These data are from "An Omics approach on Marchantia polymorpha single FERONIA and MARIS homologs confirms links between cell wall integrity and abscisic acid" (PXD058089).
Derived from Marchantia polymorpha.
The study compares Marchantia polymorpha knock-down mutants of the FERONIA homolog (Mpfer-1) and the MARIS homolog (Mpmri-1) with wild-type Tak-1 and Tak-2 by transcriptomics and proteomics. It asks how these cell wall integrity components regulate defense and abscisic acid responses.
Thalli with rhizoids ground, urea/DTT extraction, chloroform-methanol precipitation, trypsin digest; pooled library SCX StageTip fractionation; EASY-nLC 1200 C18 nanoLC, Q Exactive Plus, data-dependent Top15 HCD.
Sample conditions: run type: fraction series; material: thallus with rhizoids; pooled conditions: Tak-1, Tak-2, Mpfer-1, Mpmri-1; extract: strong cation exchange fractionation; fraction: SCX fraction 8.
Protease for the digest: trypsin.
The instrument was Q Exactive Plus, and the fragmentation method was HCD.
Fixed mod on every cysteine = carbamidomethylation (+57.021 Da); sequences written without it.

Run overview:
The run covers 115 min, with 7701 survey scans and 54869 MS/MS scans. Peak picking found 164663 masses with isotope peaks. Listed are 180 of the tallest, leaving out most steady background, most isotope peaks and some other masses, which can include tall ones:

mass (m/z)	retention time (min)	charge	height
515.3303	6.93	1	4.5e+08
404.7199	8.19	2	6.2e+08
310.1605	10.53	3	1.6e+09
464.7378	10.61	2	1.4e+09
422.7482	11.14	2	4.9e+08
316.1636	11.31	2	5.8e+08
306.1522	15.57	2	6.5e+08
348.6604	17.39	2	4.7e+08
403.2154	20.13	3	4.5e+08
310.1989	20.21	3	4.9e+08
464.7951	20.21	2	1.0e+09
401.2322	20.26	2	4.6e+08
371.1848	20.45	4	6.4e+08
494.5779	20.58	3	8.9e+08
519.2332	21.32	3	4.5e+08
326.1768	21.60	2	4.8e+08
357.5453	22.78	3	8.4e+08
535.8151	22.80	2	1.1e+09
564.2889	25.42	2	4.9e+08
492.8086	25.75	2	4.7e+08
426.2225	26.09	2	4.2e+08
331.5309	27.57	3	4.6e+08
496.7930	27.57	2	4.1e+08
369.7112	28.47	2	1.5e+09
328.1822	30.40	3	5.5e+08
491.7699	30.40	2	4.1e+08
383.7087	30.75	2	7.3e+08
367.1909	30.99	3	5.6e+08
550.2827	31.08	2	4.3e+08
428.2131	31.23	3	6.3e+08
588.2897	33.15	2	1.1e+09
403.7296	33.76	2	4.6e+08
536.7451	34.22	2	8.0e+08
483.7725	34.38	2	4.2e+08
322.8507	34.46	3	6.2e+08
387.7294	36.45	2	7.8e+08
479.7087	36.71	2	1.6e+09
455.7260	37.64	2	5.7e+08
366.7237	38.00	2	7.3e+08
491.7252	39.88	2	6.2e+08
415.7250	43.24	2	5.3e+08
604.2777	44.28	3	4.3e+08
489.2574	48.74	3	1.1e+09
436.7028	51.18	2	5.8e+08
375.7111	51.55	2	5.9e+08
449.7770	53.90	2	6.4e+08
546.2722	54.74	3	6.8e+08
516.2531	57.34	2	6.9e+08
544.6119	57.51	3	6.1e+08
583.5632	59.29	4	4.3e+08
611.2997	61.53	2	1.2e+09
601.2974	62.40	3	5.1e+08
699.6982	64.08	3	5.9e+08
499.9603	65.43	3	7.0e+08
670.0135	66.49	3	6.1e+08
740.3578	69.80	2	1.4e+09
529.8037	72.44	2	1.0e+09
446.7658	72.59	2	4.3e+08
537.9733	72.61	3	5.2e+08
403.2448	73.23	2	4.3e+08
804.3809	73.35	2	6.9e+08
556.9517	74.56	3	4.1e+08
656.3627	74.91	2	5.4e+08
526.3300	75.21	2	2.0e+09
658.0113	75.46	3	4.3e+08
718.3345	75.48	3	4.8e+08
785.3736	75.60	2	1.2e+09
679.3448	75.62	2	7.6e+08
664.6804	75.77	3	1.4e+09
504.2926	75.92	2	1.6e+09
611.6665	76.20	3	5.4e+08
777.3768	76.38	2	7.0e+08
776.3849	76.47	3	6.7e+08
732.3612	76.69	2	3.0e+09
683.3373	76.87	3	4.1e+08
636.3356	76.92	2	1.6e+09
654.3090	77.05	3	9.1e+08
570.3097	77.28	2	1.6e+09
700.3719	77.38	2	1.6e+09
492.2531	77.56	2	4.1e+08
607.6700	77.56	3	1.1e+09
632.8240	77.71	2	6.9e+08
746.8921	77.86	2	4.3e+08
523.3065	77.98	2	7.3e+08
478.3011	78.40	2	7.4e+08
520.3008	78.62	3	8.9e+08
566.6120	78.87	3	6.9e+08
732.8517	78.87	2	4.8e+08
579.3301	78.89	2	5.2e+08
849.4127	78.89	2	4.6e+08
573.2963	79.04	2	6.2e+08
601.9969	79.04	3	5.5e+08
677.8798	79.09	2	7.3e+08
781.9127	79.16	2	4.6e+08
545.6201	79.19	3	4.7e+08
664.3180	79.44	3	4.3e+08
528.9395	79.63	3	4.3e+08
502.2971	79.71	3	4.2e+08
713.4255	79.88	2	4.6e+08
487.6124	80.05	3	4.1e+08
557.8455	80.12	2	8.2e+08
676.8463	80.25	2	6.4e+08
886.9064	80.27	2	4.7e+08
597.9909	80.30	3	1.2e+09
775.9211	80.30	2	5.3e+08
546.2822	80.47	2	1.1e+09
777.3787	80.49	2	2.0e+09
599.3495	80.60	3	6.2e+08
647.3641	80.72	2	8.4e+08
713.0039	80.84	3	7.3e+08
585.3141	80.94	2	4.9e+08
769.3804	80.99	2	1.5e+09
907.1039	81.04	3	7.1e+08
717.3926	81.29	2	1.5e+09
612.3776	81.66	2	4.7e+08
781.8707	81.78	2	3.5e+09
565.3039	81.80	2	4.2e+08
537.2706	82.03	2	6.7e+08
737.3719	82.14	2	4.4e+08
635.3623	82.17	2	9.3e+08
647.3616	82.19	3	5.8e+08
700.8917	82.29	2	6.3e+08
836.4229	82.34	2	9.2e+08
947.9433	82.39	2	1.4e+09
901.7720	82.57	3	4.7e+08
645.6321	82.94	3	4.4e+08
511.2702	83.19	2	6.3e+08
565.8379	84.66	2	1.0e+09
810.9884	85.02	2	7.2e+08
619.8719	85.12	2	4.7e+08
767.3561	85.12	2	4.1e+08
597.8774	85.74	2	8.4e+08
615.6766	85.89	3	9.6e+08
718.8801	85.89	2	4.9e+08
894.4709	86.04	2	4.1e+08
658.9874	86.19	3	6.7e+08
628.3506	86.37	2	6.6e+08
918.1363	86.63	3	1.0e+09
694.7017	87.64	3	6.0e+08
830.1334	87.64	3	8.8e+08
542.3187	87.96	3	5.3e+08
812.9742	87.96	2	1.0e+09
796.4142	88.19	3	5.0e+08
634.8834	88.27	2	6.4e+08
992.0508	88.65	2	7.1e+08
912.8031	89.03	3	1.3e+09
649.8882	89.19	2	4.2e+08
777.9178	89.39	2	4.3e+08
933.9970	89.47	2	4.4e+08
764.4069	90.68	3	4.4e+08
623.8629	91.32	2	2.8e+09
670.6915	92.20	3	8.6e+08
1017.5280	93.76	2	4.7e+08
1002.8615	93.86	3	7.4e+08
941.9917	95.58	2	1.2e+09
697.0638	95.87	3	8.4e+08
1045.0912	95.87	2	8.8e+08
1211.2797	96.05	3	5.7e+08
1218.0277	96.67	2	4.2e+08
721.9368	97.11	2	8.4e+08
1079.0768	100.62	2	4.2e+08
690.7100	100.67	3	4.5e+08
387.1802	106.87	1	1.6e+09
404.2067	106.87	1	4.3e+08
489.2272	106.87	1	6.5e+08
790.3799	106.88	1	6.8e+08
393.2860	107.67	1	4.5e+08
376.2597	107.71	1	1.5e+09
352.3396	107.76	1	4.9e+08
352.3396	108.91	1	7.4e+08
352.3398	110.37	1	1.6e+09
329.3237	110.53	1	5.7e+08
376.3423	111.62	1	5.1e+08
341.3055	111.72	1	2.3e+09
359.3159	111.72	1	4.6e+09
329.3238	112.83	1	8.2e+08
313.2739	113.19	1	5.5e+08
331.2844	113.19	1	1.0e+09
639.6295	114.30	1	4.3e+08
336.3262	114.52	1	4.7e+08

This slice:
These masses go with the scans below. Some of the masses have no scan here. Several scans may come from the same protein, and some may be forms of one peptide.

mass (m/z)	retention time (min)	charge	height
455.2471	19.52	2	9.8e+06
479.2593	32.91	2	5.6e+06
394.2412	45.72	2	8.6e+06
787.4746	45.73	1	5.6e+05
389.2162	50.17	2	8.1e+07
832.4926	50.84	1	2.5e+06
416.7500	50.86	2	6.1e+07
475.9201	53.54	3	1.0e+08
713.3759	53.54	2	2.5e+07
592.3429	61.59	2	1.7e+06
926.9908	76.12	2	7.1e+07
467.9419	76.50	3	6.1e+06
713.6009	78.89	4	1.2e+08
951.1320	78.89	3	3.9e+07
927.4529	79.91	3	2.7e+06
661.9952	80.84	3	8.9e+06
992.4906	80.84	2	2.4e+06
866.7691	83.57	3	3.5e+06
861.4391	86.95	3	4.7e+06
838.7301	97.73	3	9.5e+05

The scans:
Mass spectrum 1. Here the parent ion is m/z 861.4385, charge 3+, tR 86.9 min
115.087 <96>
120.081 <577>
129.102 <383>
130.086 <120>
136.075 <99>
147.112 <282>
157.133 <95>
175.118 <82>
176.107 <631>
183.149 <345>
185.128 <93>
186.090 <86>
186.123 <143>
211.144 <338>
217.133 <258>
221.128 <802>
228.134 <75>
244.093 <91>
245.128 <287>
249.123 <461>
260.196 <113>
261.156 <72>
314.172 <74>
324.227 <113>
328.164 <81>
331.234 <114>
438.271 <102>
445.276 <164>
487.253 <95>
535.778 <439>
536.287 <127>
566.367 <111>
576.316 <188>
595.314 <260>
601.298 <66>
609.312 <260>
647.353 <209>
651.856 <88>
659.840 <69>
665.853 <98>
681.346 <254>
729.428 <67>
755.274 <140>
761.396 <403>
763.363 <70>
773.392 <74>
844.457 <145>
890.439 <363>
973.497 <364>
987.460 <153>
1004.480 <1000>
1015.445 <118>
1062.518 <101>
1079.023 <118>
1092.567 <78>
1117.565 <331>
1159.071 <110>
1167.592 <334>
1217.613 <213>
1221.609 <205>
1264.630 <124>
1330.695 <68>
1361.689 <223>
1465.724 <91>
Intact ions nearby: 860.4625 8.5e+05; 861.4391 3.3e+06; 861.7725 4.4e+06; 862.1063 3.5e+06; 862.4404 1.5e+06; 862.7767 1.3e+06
Leading candidate: FTPLLNKYDEPFINENAMNAIK (almost certain, 99%)
Identified fragments: 147.112 y1 | 260.196 y2 | 331.234 y3 | 445.276 y4 | 576.316 y5 | 647.353 y6 | 761.396 y7 | 890.439 y8 | 1004.480 y9 | 1117.565 y10 | 1264.630 y11 | 1361.689 y12 | 681.346 y12²⁺ | 1062.518 y18²⁺ | 1167.592 y20²⁺ | 249.123 b2 | 1092.567 b9 | 1221.609 b10 | 659.840 b11²⁺ | 1465.724 b12 | 129.102 y1-H2O | 130.086 y1-NH3 | 987.460 y9-NH3 | 1159.071 y20-NH3²⁺ | 328.164 b3-H2O | 221.128 a2 | 157.133 int. AI-CO | 183.149 int. PL-CO | 185.128 int. AI | 211.144 int. PL | 217.133 int. PF-CO | 228.134 int. LN | 244.093 int. NE | 245.128 int. PF | 324.227 int. PLL | 438.271 int. PLLN | 487.253 int. EPFI | 566.367 int. PLLNK | 601.298 int. PFINE | 729.428 int. PLLNKY | 120.081 Imm-F | 136.075 Imm-Y

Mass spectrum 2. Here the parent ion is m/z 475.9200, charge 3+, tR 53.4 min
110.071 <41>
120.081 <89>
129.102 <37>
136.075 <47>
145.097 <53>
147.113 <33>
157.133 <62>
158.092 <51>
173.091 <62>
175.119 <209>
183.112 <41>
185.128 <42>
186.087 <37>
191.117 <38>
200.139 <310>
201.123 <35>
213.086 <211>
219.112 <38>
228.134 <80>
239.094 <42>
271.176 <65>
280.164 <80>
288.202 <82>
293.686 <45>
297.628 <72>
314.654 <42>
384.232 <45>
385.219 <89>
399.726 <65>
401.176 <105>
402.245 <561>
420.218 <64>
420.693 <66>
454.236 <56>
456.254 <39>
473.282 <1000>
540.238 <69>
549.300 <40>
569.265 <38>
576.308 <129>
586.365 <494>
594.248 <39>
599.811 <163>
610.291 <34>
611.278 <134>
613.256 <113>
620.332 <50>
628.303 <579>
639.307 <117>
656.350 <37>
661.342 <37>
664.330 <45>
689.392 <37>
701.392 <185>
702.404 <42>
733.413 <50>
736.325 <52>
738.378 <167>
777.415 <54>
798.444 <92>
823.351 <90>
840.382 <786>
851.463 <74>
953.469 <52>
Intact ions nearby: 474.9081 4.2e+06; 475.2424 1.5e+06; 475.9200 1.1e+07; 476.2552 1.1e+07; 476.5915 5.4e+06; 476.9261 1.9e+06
Leading candidate: NIREDPDLANLR (almost certain, 99%)
Identified fragments: 175.119 y1 | 288.202 y2 | 402.245 y3 | 473.282 y4 | 586.365 y5 | 293.686 y5²⁺ | 701.392 y6 | 798.444 y7 | 399.726 y7²⁺ | 599.811 y10²⁺ | 656.350 y11²⁺ | 228.134 b2 | 384.232 b3 | 628.303 b5 | 314.654 b5²⁺ | 840.382 b7 | 420.693 b7²⁺ | 953.469 b8 | 158.092 y1-NH3 | 271.176 y2-NH3 | 385.219 y3-NH3 | 456.254 y4-NH3 | 610.291 b5-H2O | 611.278 b5-NH3 | 823.351 b7-NH3 | 200.139 a2 | 157.133 int. LA-CO | 185.128 int. LA | 186.087 int. AN | 213.086 int. DP | 401.176 int. RED
Probable co-eluting peptide: SSIHDVVLVGGSTR, charge 3, m/z 476.26; its peaks: 420.218 y4 | 540.238 b5 | 576.308 y6 | 639.307 b6 | 689.392 y7 | 738.378 b7 | 851.463 b8

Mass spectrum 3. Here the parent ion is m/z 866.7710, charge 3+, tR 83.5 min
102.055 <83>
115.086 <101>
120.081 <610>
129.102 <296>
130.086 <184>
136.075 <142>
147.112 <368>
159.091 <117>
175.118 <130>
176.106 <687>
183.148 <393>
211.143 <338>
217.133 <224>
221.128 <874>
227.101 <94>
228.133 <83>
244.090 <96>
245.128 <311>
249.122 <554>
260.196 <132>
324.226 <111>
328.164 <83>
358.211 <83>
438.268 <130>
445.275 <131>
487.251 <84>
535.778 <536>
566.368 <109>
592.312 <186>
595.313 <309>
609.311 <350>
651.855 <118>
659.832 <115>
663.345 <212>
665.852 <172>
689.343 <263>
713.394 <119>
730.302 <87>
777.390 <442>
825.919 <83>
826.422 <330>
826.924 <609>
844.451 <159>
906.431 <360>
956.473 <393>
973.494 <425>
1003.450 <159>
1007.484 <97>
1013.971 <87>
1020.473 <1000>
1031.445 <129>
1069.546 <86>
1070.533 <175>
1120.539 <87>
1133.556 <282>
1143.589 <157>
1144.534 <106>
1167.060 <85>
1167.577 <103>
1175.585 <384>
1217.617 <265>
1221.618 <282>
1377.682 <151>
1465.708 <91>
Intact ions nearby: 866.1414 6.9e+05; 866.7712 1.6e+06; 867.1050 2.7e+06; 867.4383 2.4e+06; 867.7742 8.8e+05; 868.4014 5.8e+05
Against scan 1, this peptide measures about 16.00 Da heavier. Recurring here: that scan's b2, b10, b11²⁺, y1, y2 and y4. Moved by the same mass: scan 1's y5 to 592.312, y6 to 663.345, y7 to 777.390, y8 to 906.431, y9 to 1020.473.
Leading candidate: FTPLLNKYDEPFINENAM[Oxidation]NAIK (almost certain, 99%)
Identified fragments: 147.112 y1 | 260.196 y2 | 445.275 y4 | 592.312 y5 | 663.345 y6 | 777.390 y7 | 906.431 y8 | 1020.473 y9 | 1133.556 y10 | 1377.682 y12 | 689.343 y12²⁺ | 1013.971 y17²⁺ | 1175.585 y20²⁺ | 249.122 b2 | 1221.618 b10 | 659.832 b11²⁺ | 129.102 y1-H2O | 130.086 y1-NH3 | 713.394 y7-CH4SO | 956.473 y9-CH4SO | 1003.450 y9-NH3 | 1143.589 y20-CH4SO²⁺ | 328.164 b3-H2O | 221.128 a2 | 183.148 int. PL-CO | 211.143 int. PL | 217.133 int. PF-CO | 227.101 int. EP | 228.133 int. LN | 244.090 int. NE | 245.128 int. PF | 324.226 int. PLL | 358.211 int. PFI | 438.268 int. PLLN | 487.251 int. EPFI | 566.368 int. PLLNK | 102.055 Imm-E | 120.081 Imm-F | 136.075 Imm-Y

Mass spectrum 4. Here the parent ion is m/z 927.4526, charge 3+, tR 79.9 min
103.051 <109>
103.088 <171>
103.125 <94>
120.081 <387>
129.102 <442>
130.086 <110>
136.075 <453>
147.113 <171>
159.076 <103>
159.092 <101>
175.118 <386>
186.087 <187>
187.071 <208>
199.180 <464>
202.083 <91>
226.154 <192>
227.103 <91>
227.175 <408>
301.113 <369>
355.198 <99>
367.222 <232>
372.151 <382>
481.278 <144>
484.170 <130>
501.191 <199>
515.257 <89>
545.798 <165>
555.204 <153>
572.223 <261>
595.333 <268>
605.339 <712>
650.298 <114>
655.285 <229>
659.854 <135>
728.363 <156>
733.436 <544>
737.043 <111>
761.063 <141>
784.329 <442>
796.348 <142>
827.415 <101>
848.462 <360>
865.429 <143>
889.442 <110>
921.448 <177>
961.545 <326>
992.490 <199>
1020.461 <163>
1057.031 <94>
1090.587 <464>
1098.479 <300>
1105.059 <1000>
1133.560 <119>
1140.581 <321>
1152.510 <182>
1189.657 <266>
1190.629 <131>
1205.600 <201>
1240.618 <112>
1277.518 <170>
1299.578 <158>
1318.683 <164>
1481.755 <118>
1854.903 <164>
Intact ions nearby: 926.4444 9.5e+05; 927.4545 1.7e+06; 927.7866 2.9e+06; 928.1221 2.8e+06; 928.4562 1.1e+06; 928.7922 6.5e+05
Leading candidate: DANAEAPKEPEFYEVELDKPYGLR (almost certain, 99%)
Identified fragments: 175.118 y1 | 605.339 y5 | 733.436 y6 | 367.222 y6²⁺ | 848.462 y7 | 961.545 y8 | 481.278 y8²⁺ | 1090.587 y9 | 545.798 y9²⁺ | 1189.657 y10 | 595.333 y10²⁺ | 1318.683 y11 | 659.854 y11²⁺ | 1481.755 y12 | 1854.903 y15 | 992.490 y16²⁺ | 1105.059 y18²⁺ | 1140.581 y19²⁺ | 1240.618 y21²⁺ | 827.415 y21³⁺ | 865.429 y22³⁺ | 187.071 b2 | 301.113 b3 | 372.151 b4 | 501.191 b5 | 572.223 b6 | 1152.510 b11 | 1299.578 b12 | 650.298 b12²⁺ | 796.348 b14²⁺ | 484.170 b5-NH3 | 555.204 b6-NH3 | 159.076 a2 | 921.448 precursor-H2O³⁺ | 186.087 int. AN | 226.154 int. PK | 227.103 int. EP | 355.198 int. PKE | 728.363 int. PKEPEF | 120.081 Imm-F | 136.075 Imm-Y

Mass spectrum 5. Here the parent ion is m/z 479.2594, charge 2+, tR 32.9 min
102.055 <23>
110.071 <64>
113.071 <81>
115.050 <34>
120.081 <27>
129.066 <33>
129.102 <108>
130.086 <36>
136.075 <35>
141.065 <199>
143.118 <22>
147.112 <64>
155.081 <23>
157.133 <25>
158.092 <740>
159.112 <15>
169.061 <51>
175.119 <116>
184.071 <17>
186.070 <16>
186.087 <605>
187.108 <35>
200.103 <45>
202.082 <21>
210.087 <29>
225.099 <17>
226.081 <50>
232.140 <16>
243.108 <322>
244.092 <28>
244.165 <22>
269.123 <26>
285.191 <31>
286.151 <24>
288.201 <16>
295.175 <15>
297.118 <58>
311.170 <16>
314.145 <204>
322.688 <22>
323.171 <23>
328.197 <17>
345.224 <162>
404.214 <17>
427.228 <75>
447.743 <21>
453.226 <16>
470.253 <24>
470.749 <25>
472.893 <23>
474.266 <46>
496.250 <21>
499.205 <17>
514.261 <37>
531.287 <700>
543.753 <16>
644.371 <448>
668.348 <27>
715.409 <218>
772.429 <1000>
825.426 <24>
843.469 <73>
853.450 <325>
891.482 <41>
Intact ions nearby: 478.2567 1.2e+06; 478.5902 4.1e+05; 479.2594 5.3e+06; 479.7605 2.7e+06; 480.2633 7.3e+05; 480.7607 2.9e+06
Leading candidate: NAGAIGEGIR (almost certain, 99%)
Identified fragments: 175.119 y1 | 288.201 y2 | 345.224 y3 | 474.266 y4 | 531.287 y5 | 644.371 y6 | 322.688 y6²⁺ | 715.409 y7 | 772.429 y8 | 843.469 y9 | 186.087 b2 | 243.108 b3 | 314.145 b4 | 427.228 b5 | 328.197 y3-NH3 | 514.261 y5-NH3 | 169.061 b2-NH3 | 225.099 b3-H2O | 226.081 b3-NH3 | 297.118 b4-NH3 | 158.092 a2 | 286.151 a4 | 470.253 precursor-H2O²⁺ | 470.749 precursor-NH3²⁺ | 129.066 int. AG | 200.103 int. AGA | 244.092 int. GEG | 102.055 Imm-E

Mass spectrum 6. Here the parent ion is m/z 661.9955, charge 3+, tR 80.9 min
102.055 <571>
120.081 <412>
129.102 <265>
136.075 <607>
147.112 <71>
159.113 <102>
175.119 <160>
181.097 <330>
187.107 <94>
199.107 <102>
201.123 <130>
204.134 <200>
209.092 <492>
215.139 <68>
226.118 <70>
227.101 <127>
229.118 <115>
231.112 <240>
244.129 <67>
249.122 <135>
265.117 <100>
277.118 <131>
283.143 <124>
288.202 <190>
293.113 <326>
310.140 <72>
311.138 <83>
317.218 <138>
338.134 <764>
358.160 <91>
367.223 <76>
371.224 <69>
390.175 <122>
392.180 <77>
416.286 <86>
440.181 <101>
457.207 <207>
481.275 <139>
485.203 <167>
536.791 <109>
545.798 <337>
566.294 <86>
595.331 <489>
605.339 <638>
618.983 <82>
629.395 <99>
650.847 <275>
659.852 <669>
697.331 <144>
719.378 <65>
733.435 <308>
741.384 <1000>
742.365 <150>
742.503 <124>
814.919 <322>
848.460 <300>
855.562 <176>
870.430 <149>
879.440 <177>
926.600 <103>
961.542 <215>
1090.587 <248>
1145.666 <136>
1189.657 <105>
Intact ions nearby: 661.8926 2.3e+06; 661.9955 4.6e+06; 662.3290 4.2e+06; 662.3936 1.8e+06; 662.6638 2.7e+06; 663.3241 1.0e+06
Relative to scan 4, this peptide measures about 796.37 Da lighter. Recurring here: that scan's y7, y8, y8²⁺, y9, y9²⁺, y10, y10²⁺ and y11²⁺.
Leading candidate: EPEFYEVELDKPYGLR (almost certain, 99%)
Identified fragments: 175.119 y1 | 288.202 y2 | 605.339 y5 | 733.435 y6 | 367.223 y6²⁺ | 848.460 y7 | 961.542 y8 | 481.275 y8²⁺ | 1090.587 y9 | 545.798 y9²⁺ | 1189.657 y10 | 595.331 y10²⁺ | 659.852 y11²⁺ | 741.384 y12²⁺ | 814.919 y13²⁺ | 879.440 y14²⁺ | 618.983 y15³⁺ | 227.101 b2 | 536.791 y9-H2O²⁺ | 650.847 y11-H2O²⁺ | 870.430 y14-H2O²⁺ | 209.092 b2-H2O | 338.134 b3-H2O | 485.203 b4-H2O | 102.055 a1 | 199.107 a2 | 201.123 int. EV-CO | 229.118 int. EV | 244.129 int. DK | 249.122 int. EF-CO | 265.117 int. YE-CO | 277.118 int. EF | 283.143 int. FY-CO | 293.113 int. YE | 311.138 int. FY | 358.160 int. EVE | 392.180 int. YEV | 440.181 int. EFY | 120.081 Imm-F | 136.075 Imm-Y

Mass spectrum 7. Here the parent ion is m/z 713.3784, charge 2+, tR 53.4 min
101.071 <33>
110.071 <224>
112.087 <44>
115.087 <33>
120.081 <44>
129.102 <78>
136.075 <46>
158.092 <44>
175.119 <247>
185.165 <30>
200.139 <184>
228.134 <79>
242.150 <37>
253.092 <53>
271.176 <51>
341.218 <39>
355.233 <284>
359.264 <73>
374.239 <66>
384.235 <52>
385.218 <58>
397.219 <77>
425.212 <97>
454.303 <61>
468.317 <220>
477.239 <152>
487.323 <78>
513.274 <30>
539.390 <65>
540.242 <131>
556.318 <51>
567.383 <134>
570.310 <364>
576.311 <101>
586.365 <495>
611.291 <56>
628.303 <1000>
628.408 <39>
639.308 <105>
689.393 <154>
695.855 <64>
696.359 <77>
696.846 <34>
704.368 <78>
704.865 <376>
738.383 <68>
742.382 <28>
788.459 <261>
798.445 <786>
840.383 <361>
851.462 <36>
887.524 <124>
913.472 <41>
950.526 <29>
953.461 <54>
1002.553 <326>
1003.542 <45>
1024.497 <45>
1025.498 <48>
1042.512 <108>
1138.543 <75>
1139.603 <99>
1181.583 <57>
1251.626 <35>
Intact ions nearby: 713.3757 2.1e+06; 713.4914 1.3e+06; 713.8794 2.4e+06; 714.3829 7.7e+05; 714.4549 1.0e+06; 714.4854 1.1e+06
Same neutral mass as scan 2, in a different charge state and at about the same time. Shared peaks include that scan's b2, b3, b5, b7, b8, y1, y5 and y7.
Leading candidate: NIREDPDLANLR (almost certain, 99%)
Identified fragments: 175.119 y1 | 586.365 y5 | 798.445 y7 | 913.472 y8 | 1042.512 y9 | 228.134 b2 | 384.235 b3 | 513.274 b4 | 628.303 b5 | 840.383 b7 | 953.461 b8 | 477.239 b8²⁺ | 1024.497 b9 | 1138.543 b10 | 1251.626 b11 | 158.092 y1-NH3 | 271.176 y2-NH3 | 385.218 y3-NH3 | 1181.583 y10-NH3 | 200.139 a2 | 704.368 precursor-H2O²⁺ | 704.865 precursor-NH3²⁺ | 112.087 Imm-R-NH3 | 1025.498 b9 iso1

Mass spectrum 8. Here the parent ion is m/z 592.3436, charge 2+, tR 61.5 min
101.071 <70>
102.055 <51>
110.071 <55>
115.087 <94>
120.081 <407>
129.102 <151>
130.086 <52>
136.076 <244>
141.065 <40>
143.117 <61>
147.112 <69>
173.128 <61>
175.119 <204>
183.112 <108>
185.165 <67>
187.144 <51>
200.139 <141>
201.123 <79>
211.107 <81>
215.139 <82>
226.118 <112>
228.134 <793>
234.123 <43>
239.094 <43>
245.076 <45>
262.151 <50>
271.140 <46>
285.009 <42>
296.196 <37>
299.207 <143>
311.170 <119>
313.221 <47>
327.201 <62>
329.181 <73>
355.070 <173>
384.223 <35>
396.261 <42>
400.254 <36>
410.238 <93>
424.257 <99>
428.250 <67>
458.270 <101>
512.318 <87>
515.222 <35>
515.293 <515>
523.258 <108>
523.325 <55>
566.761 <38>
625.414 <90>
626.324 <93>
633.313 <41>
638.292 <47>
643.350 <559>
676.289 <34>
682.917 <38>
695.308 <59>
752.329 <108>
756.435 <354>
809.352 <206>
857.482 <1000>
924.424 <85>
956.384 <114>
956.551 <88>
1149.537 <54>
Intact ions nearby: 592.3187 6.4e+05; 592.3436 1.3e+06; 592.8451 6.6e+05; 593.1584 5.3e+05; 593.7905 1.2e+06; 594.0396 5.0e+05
Leading candidate: GGLVTIQGPVSR (almost certain, 99%)
Identified fragments: 175.119 y1 | 262.151 y2 | 458.270 y4 | 515.293 y5 | 643.350 y6 | 756.435 y7 | 857.482 y8 | 956.551 y9 | 228.134 b3 | 327.201 b4 | 428.250 b5 | 626.324 y6-NH3 | 410.238 b5-H2O | 523.325 b6-H2O | 200.139 a3 | 299.207 a4 | 400.254 a5 | 173.128 int. VT-CO | 183.112 int. VT-H2O | 187.144 int. TI-CO | 201.123 int. VT | 215.139 int. TI | 101.071 Imm-Q

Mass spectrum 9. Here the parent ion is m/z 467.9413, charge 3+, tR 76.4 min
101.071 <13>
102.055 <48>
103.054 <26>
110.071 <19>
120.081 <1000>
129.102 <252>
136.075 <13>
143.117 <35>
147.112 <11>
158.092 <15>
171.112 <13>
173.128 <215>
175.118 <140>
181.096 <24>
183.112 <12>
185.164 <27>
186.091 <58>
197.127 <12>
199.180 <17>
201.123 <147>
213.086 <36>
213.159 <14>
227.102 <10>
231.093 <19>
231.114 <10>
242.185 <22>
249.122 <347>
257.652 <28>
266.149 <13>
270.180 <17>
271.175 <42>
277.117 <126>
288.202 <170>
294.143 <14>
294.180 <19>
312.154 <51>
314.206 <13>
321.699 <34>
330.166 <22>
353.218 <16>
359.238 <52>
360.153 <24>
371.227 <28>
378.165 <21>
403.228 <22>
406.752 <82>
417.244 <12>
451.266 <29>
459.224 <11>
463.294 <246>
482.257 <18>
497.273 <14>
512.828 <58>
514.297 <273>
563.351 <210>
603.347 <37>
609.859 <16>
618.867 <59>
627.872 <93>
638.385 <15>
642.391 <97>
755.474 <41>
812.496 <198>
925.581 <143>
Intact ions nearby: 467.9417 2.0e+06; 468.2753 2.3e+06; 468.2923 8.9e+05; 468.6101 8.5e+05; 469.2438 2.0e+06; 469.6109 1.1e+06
Leading candidate: FETVLGLKPELR (almost certain, 99%)
Identified fragments: 175.118 y1 | 288.202 y2 | 417.244 y3 | 514.297 y4 | 257.652 y4²⁺ | 642.391 y5 | 321.699 y5²⁺ | 755.474 y6 | 812.496 y7 | 406.752 y7²⁺ | 925.581 y8 | 463.294 y8²⁺ | 512.828 y9²⁺ | 563.351 y10²⁺ | 627.872 y11²⁺ | 277.117 b2 | 378.165 b3 | 158.092 y1-NH3 | 271.175 y2-NH3 | 497.273 y4-NH3 | 618.867 y11-H2O²⁺ | 360.153 b3-H2O | 459.224 b4-H2O | 249.122 a2 | 143.117 int. LG-CO | 171.112 int. LG | 173.128 int. TV-CO | 183.112 int. TV-H2O | 185.164 int. VL-CO | 201.123 int. TV | 213.159 int. VL | 227.102 int. PE | 242.185 int. LK | 270.180 int. VLG | 312.154 int. ETV-H2O | 314.206 int. TVL | 330.166 int. ETV | 371.227 int. TVLG | 102.055 Imm-E | 120.081 Imm-F

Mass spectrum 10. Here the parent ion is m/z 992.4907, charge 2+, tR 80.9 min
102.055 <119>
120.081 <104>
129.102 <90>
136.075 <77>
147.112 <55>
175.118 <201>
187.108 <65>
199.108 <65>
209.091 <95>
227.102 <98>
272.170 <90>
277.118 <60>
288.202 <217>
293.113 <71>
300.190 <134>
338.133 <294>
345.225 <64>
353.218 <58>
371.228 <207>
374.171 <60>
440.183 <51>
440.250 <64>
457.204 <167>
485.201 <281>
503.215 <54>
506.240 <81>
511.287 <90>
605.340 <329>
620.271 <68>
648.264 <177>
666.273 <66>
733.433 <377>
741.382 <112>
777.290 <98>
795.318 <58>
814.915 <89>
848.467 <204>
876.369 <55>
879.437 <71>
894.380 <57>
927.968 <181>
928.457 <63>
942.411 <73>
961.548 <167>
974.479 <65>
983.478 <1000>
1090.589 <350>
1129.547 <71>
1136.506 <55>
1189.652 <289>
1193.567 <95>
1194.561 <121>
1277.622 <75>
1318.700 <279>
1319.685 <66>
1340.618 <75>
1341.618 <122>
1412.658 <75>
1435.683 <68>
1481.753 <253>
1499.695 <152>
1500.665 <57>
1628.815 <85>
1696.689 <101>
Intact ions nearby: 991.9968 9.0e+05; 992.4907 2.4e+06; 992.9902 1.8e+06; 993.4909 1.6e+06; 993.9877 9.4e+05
Same neutral mass as scan 6, in a different charge state and at about the same time. Recurring here: that scan's y6, y7, y8, y9, y10, y12²⁺, y13²⁺ and y14²⁺.
Leading candidate: EPEFYEVELDKPYGLR (almost certain, 99%)
Identified fragments: 175.118 y1 | 288.202 y2 | 345.225 y3 | 605.340 y5 | 733.433 y6 | 848.467 y7 | 961.548 y8 | 1090.589 y9 | 1189.652 y10 | 1318.700 y11 | 1481.753 y12 | 741.382 y12²⁺ | 1628.815 y13 | 814.915 y13²⁺ | 879.437 y14²⁺ | 927.968 y15²⁺ | 227.102 b2 | 503.215 b4 | 666.273 b5 | 795.318 b6 | 894.380 b7 | 1136.506 b9 | 209.091 b2-H2O | 338.133 b3-H2O | 485.201 b4-H2O | 648.264 b5-H2O | 876.369 b7-H2O | 102.055 a1 | 199.108 a2 | 983.478 precursor-H2O²⁺ | 277.118 int. EF | 293.113 int. YE | 374.171 int. PEF | 440.183 int. EFY | 120.081 Imm-F | 136.075 Imm-Y

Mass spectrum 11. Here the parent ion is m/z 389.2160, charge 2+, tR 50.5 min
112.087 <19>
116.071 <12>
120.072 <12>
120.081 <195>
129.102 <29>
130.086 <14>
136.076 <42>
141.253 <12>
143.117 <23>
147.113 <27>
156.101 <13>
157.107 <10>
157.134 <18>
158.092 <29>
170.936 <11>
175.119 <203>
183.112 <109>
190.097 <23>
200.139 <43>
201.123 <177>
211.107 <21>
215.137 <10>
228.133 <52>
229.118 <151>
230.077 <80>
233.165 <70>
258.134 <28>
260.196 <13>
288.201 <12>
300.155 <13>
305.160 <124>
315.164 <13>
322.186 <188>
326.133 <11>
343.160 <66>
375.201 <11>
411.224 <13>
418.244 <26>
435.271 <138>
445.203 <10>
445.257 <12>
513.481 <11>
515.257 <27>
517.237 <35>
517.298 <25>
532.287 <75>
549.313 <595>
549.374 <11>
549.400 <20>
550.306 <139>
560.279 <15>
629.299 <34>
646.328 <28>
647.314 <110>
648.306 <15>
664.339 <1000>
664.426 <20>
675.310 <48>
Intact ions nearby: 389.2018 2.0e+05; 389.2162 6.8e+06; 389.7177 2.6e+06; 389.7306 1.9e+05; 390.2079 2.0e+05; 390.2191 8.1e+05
Leading candidate: DIGGFIR (less likely, 25%); or IDGGFIR (less likely, 25%)
The order of two neighbouring residues is in doubt.
Identified fragments under the best match: 175.119 y1 | 288.201 y2 | 435.271 y3 | 549.313 y5 | 229.118 b2 | 343.160 b4 | 157.107 y1-H2O | 158.092 y1-NH3 | 418.244 y3-NH3 | 532.287 y5-NH3 | 211.107 b2-H2O | 201.123 a2 | 315.164 a4 | 228.133 int. IGG | 375.201 int. IGGF | 112.087 Imm-R-NH3 | 120.081 Imm-F

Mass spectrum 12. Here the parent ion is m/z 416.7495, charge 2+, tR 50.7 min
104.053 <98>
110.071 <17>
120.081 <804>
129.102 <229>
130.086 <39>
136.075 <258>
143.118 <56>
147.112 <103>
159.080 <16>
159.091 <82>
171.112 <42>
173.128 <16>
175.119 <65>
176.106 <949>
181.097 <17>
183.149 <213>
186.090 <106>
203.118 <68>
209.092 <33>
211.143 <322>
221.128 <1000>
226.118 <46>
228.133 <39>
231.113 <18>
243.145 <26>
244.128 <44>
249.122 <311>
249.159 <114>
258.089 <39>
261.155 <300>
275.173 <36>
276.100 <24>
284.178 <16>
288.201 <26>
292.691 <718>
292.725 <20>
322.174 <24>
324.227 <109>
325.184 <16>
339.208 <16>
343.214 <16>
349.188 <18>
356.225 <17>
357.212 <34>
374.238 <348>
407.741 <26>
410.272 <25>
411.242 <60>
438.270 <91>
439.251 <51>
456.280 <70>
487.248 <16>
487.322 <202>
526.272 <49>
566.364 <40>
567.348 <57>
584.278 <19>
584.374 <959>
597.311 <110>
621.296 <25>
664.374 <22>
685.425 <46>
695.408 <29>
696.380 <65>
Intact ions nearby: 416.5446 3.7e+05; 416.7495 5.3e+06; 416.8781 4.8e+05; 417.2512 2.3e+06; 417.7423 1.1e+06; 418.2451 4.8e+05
Against scan 1, the neutral mass is about 1749.81 Da lighter. Recurring here: scan 1's b2 and y1. Shifted by that mass, divided by the ion's charge: scan 1's y20²⁺ to 292.691 (y5²⁺ here).
Leading candidate: FTPLLNK (almost certain, 99%)
Identified fragments: 147.112 y1 | 261.155 y2 | 374.238 y3 | 487.322 y4 | 584.374 y5 | 292.691 y5²⁺ | 685.425 y6 | 343.214 y6²⁺ | 249.122 b2 | 129.102 y1-H2O | 130.086 y1-NH3 | 243.145 y2-H2O | 244.128 y2-NH3 | 356.225 y3-H2O | 357.212 y3-NH3 | 567.348 y5-NH3 | 284.178 y5-NH3²⁺ | 231.113 b2-H2O | 221.128 a2 | 407.741 precursor-H2O²⁺ | 183.149 int. PL-CO | 211.143 int. PL | 228.133 int. LN | 324.227 int. PLL | 438.270 int. PLLN | 120.081 Imm-F

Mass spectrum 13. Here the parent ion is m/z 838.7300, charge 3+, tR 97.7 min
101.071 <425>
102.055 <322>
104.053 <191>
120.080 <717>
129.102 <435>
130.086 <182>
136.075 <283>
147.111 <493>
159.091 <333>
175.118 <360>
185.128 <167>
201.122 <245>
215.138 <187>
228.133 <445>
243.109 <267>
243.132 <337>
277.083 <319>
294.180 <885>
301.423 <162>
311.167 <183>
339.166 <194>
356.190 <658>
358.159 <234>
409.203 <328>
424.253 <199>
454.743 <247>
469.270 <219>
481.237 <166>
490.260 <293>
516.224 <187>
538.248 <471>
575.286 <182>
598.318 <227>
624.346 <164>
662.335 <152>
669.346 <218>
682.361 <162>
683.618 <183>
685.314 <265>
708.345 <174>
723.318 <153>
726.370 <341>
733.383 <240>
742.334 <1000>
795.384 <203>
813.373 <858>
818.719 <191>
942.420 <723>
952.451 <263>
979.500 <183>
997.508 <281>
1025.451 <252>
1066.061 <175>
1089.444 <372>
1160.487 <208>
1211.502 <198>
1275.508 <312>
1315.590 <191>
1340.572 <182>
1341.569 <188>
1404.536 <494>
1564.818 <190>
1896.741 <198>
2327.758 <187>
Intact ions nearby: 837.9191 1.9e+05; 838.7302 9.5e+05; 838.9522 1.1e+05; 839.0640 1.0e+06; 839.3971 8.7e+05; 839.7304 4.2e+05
Leading candidate: LNQIEAGLSALEDAM[Oxidation]EAGFEDFK (almost certain, 99%)
Identified fragments: 147.111 y1 | 294.180 y2 | 409.203 y3 | 538.248 y4 | 685.314 y5 | 742.334 y6 | 813.373 y7 | 942.420 y8 | 1089.444 y9 | 1160.487 y10 | 1275.508 y11 | 1404.536 y12 | 228.133 b2 | 356.190 b3 | 469.270 b4 | 598.318 b5 | 669.346 b6 | 726.370 b7 | 997.508 b10 | 129.102 y1-H2O | 130.086 y1-NH3 | 1025.451 y9-CH4SO | 1211.502 y11-CH4SO | 339.166 b3-NH3 | 979.500 b10-H2O | 185.128 int. AL | 201.122 int. LS | 215.138 int. IE-CO | 243.109 int. NQ | 243.132 int. IE | 277.083 int. M[Oxidation]E | 358.159 int. LED | 101.071 Imm-Q | 102.055 Imm-E | 104.053 Imm-M | 120.080 Imm-F

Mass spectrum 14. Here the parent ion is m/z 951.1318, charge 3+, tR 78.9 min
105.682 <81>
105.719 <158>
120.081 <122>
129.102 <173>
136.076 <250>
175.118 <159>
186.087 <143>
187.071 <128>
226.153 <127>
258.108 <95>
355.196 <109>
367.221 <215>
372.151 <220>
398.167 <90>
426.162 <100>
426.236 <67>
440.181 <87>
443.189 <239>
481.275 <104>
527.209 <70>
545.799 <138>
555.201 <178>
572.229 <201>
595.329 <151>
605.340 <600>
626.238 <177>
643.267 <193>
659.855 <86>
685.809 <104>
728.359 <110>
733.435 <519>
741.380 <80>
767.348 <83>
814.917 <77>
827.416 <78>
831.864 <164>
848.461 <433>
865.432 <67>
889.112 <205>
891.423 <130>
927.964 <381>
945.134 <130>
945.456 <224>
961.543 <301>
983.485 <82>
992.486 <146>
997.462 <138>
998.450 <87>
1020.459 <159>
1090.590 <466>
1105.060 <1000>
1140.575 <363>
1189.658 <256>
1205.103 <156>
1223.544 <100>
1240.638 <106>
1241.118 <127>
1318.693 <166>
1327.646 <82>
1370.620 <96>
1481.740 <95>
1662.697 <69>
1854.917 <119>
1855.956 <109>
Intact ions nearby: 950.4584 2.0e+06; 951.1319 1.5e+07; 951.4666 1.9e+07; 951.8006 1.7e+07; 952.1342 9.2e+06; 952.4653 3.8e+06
Against scan 4, this peptide measures about 71.04 Da heavier. Shared peaks include that scan's y11, y11²⁺, y12, y15, y16²⁺, y18²⁺, y19²⁺ and y22³⁺. Shifted by that mass: scan 4's b2 to 258.108 (b3 here), b3 to 372.151 (b4 here), b4 to 443.189 (b5 here), b5 to 572.229 (b6 here), b6 to 643.267 (b7 here).
Leading candidate: ADANAEAPKEPEFYEVELDKPYGLR (almost certain, 99%)
Identified fragments: 175.118 y1 | 605.340 y5 | 733.435 y6 | 367.221 y6²⁺ | 848.461 y7 | 961.543 y8 | 481.275 y8²⁺ | 1090.590 y9 | 545.799 y9²⁺ | 1189.658 y10 | 595.329 y10²⁺ | 1318.693 y11 | 659.855 y11²⁺ | 1481.740 y12 | 741.380 y12²⁺ | 814.917 y13²⁺ | 1854.917 y15 | 927.964 y15²⁺ | 992.486 y16²⁺ | 1105.060 y18²⁺ | 1140.575 y19²⁺ | 1205.103 y20²⁺ | 865.432 y22³⁺ | 889.112 y23³⁺ | 187.071 b2 | 258.108 b3 | 372.151 b4 | 443.189 b5 | 572.229 b6 | 643.267 b7 | 997.462 b10 | 1223.544 b12 | 1370.620 b13 | 685.809 b13²⁺ | 767.348 b14²⁺ | 831.864 b15²⁺ | 983.485 y16-H2O²⁺ | 426.162 b5-NH3 | 555.201 b6-NH3 | 626.238 b7-NH3 | 945.134 precursor-H2O³⁺ | 945.456 precursor-NH3³⁺ | 186.087 int. AN | 226.153 int. PK | 355.196 int. PKE | 426.236 int. EAPK | 440.181 int. EFY | 728.359 int. PKEPEF | 120.081 Imm-F | 136.076 Imm-Y

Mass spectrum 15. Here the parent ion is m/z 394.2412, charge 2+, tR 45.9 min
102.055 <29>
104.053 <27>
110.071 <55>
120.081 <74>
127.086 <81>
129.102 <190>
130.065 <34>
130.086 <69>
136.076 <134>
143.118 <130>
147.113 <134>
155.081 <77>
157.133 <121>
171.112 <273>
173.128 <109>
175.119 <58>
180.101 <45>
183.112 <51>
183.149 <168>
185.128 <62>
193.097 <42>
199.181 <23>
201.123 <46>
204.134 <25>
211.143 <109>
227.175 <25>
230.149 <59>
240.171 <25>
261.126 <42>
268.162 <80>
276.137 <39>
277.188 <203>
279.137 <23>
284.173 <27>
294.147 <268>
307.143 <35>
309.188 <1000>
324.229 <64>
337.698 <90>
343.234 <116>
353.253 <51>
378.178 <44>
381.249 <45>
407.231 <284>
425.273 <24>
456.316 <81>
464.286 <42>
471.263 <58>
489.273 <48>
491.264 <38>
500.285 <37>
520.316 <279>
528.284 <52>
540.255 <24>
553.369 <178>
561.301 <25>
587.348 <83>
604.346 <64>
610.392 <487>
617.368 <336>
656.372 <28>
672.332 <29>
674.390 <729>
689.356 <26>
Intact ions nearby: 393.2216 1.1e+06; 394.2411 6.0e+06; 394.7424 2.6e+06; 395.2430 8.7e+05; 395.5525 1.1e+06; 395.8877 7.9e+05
Leading candidate: IGPLLM[Oxidation]K (almost certain, 99%)
Identified fragments: 147.113 y1 | 294.147 y2 | 407.231 y3 | 520.316 y4 | 617.368 y5 | 309.188 y5²⁺ | 674.390 y6 | 337.698 y6²⁺ | 171.112 b2 | 268.162 b3 | 381.249 b4 | 129.102 y1-H2O | 130.086 y1-NH3 | 230.149 y2-CH4SO | 276.137 y2-H2O | 343.234 y3-CH4SO | 456.316 y4-CH4SO | 553.369 y5-CH4SO | 277.188 y5-CH4SO²⁺ | 610.392 y6-CH4SO | 143.118 a2 | 240.171 a3 | 353.253 a4 | 127.086 int. GP-CO | 155.081 int. GP | 183.149 int. PL-CO | 199.181 int. LL-CO | 211.143 int. PL | 227.175 int. LL | 261.126 int. LM[Oxidation] | 324.229 int. PLL | 471.263 int. PLLM[Oxidation] | 104.053 Imm-M

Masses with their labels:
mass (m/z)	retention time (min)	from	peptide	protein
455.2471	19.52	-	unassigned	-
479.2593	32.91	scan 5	NAGAIGEGIR	Uncharacterized protein (A0A176WG27)
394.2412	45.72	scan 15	IGPLLM[Oxidation]K	Uncharacterized protein (A0A176WG27)
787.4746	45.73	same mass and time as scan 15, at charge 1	IGPLLM[Oxidation]K	Uncharacterized protein (A0A176WG27)
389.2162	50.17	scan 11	DIGGFIR (only a guess)	Rhodanese domain-containing protein (A0A176W6B4), if the peptide is right
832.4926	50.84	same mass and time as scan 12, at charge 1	FTPLLNK	Uncharacterized protein (A0A176WG27)
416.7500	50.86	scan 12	FTPLLNK	Uncharacterized protein (A0A176WG27)
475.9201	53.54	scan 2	NIREDPDLANLR	Uncharacterized protein (A0A176WG27)
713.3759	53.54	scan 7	NIREDPDLANLR	Uncharacterized protein (A0A176WG27)
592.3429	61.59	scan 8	GGLVTIQGPVSR	Rhodanese domain-containing protein (A0A176W6B4)
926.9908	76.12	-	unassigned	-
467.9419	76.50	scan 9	FETVLGLKPELR	Uncharacterized protein (A0A176WG27)
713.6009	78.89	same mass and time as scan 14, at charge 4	ADANAEAPKEPEFYEVELDKPYGLR	Uncharacterized protein (A0A176WG27)
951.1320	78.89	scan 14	ADANAEAPKEPEFYEVELDKPYGLR	Uncharacterized protein (A0A176WG27)
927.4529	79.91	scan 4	DANAEAPKEPEFYEVELDKPYGLR	Uncharacterized protein (A0A176WG27)
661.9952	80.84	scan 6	EPEFYEVELDKPYGLR	Uncharacterized protein (A0A176WG27)
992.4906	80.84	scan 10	EPEFYEVELDKPYGLR	Uncharacterized protein (A0A176WG27)
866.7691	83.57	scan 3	FTPLLNKYDEPFINENAM[Oxidation]NAIK	Uncharacterized protein (A0A176WG27)
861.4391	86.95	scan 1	FTPLLNKYDEPFINENAMNAIK	Uncharacterized protein (A0A176WG27)
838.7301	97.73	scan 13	LNQIEAGLSALEDAM[Oxidation]EAGFEDFK	Uncharacterized protein (A0A176WG27)

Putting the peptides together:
- Scans 1, 2, 3, 4, 5, 6, 7, 9, 10, 12, 13, 14 and 15: 10 peptides of Uncharacterized protein (AXG93_2278s1080, A0A176WG27). These scans cover residues 73-97, 157-163, 185-194, 234-245, 261-295 and 300-321 of its 330 residues.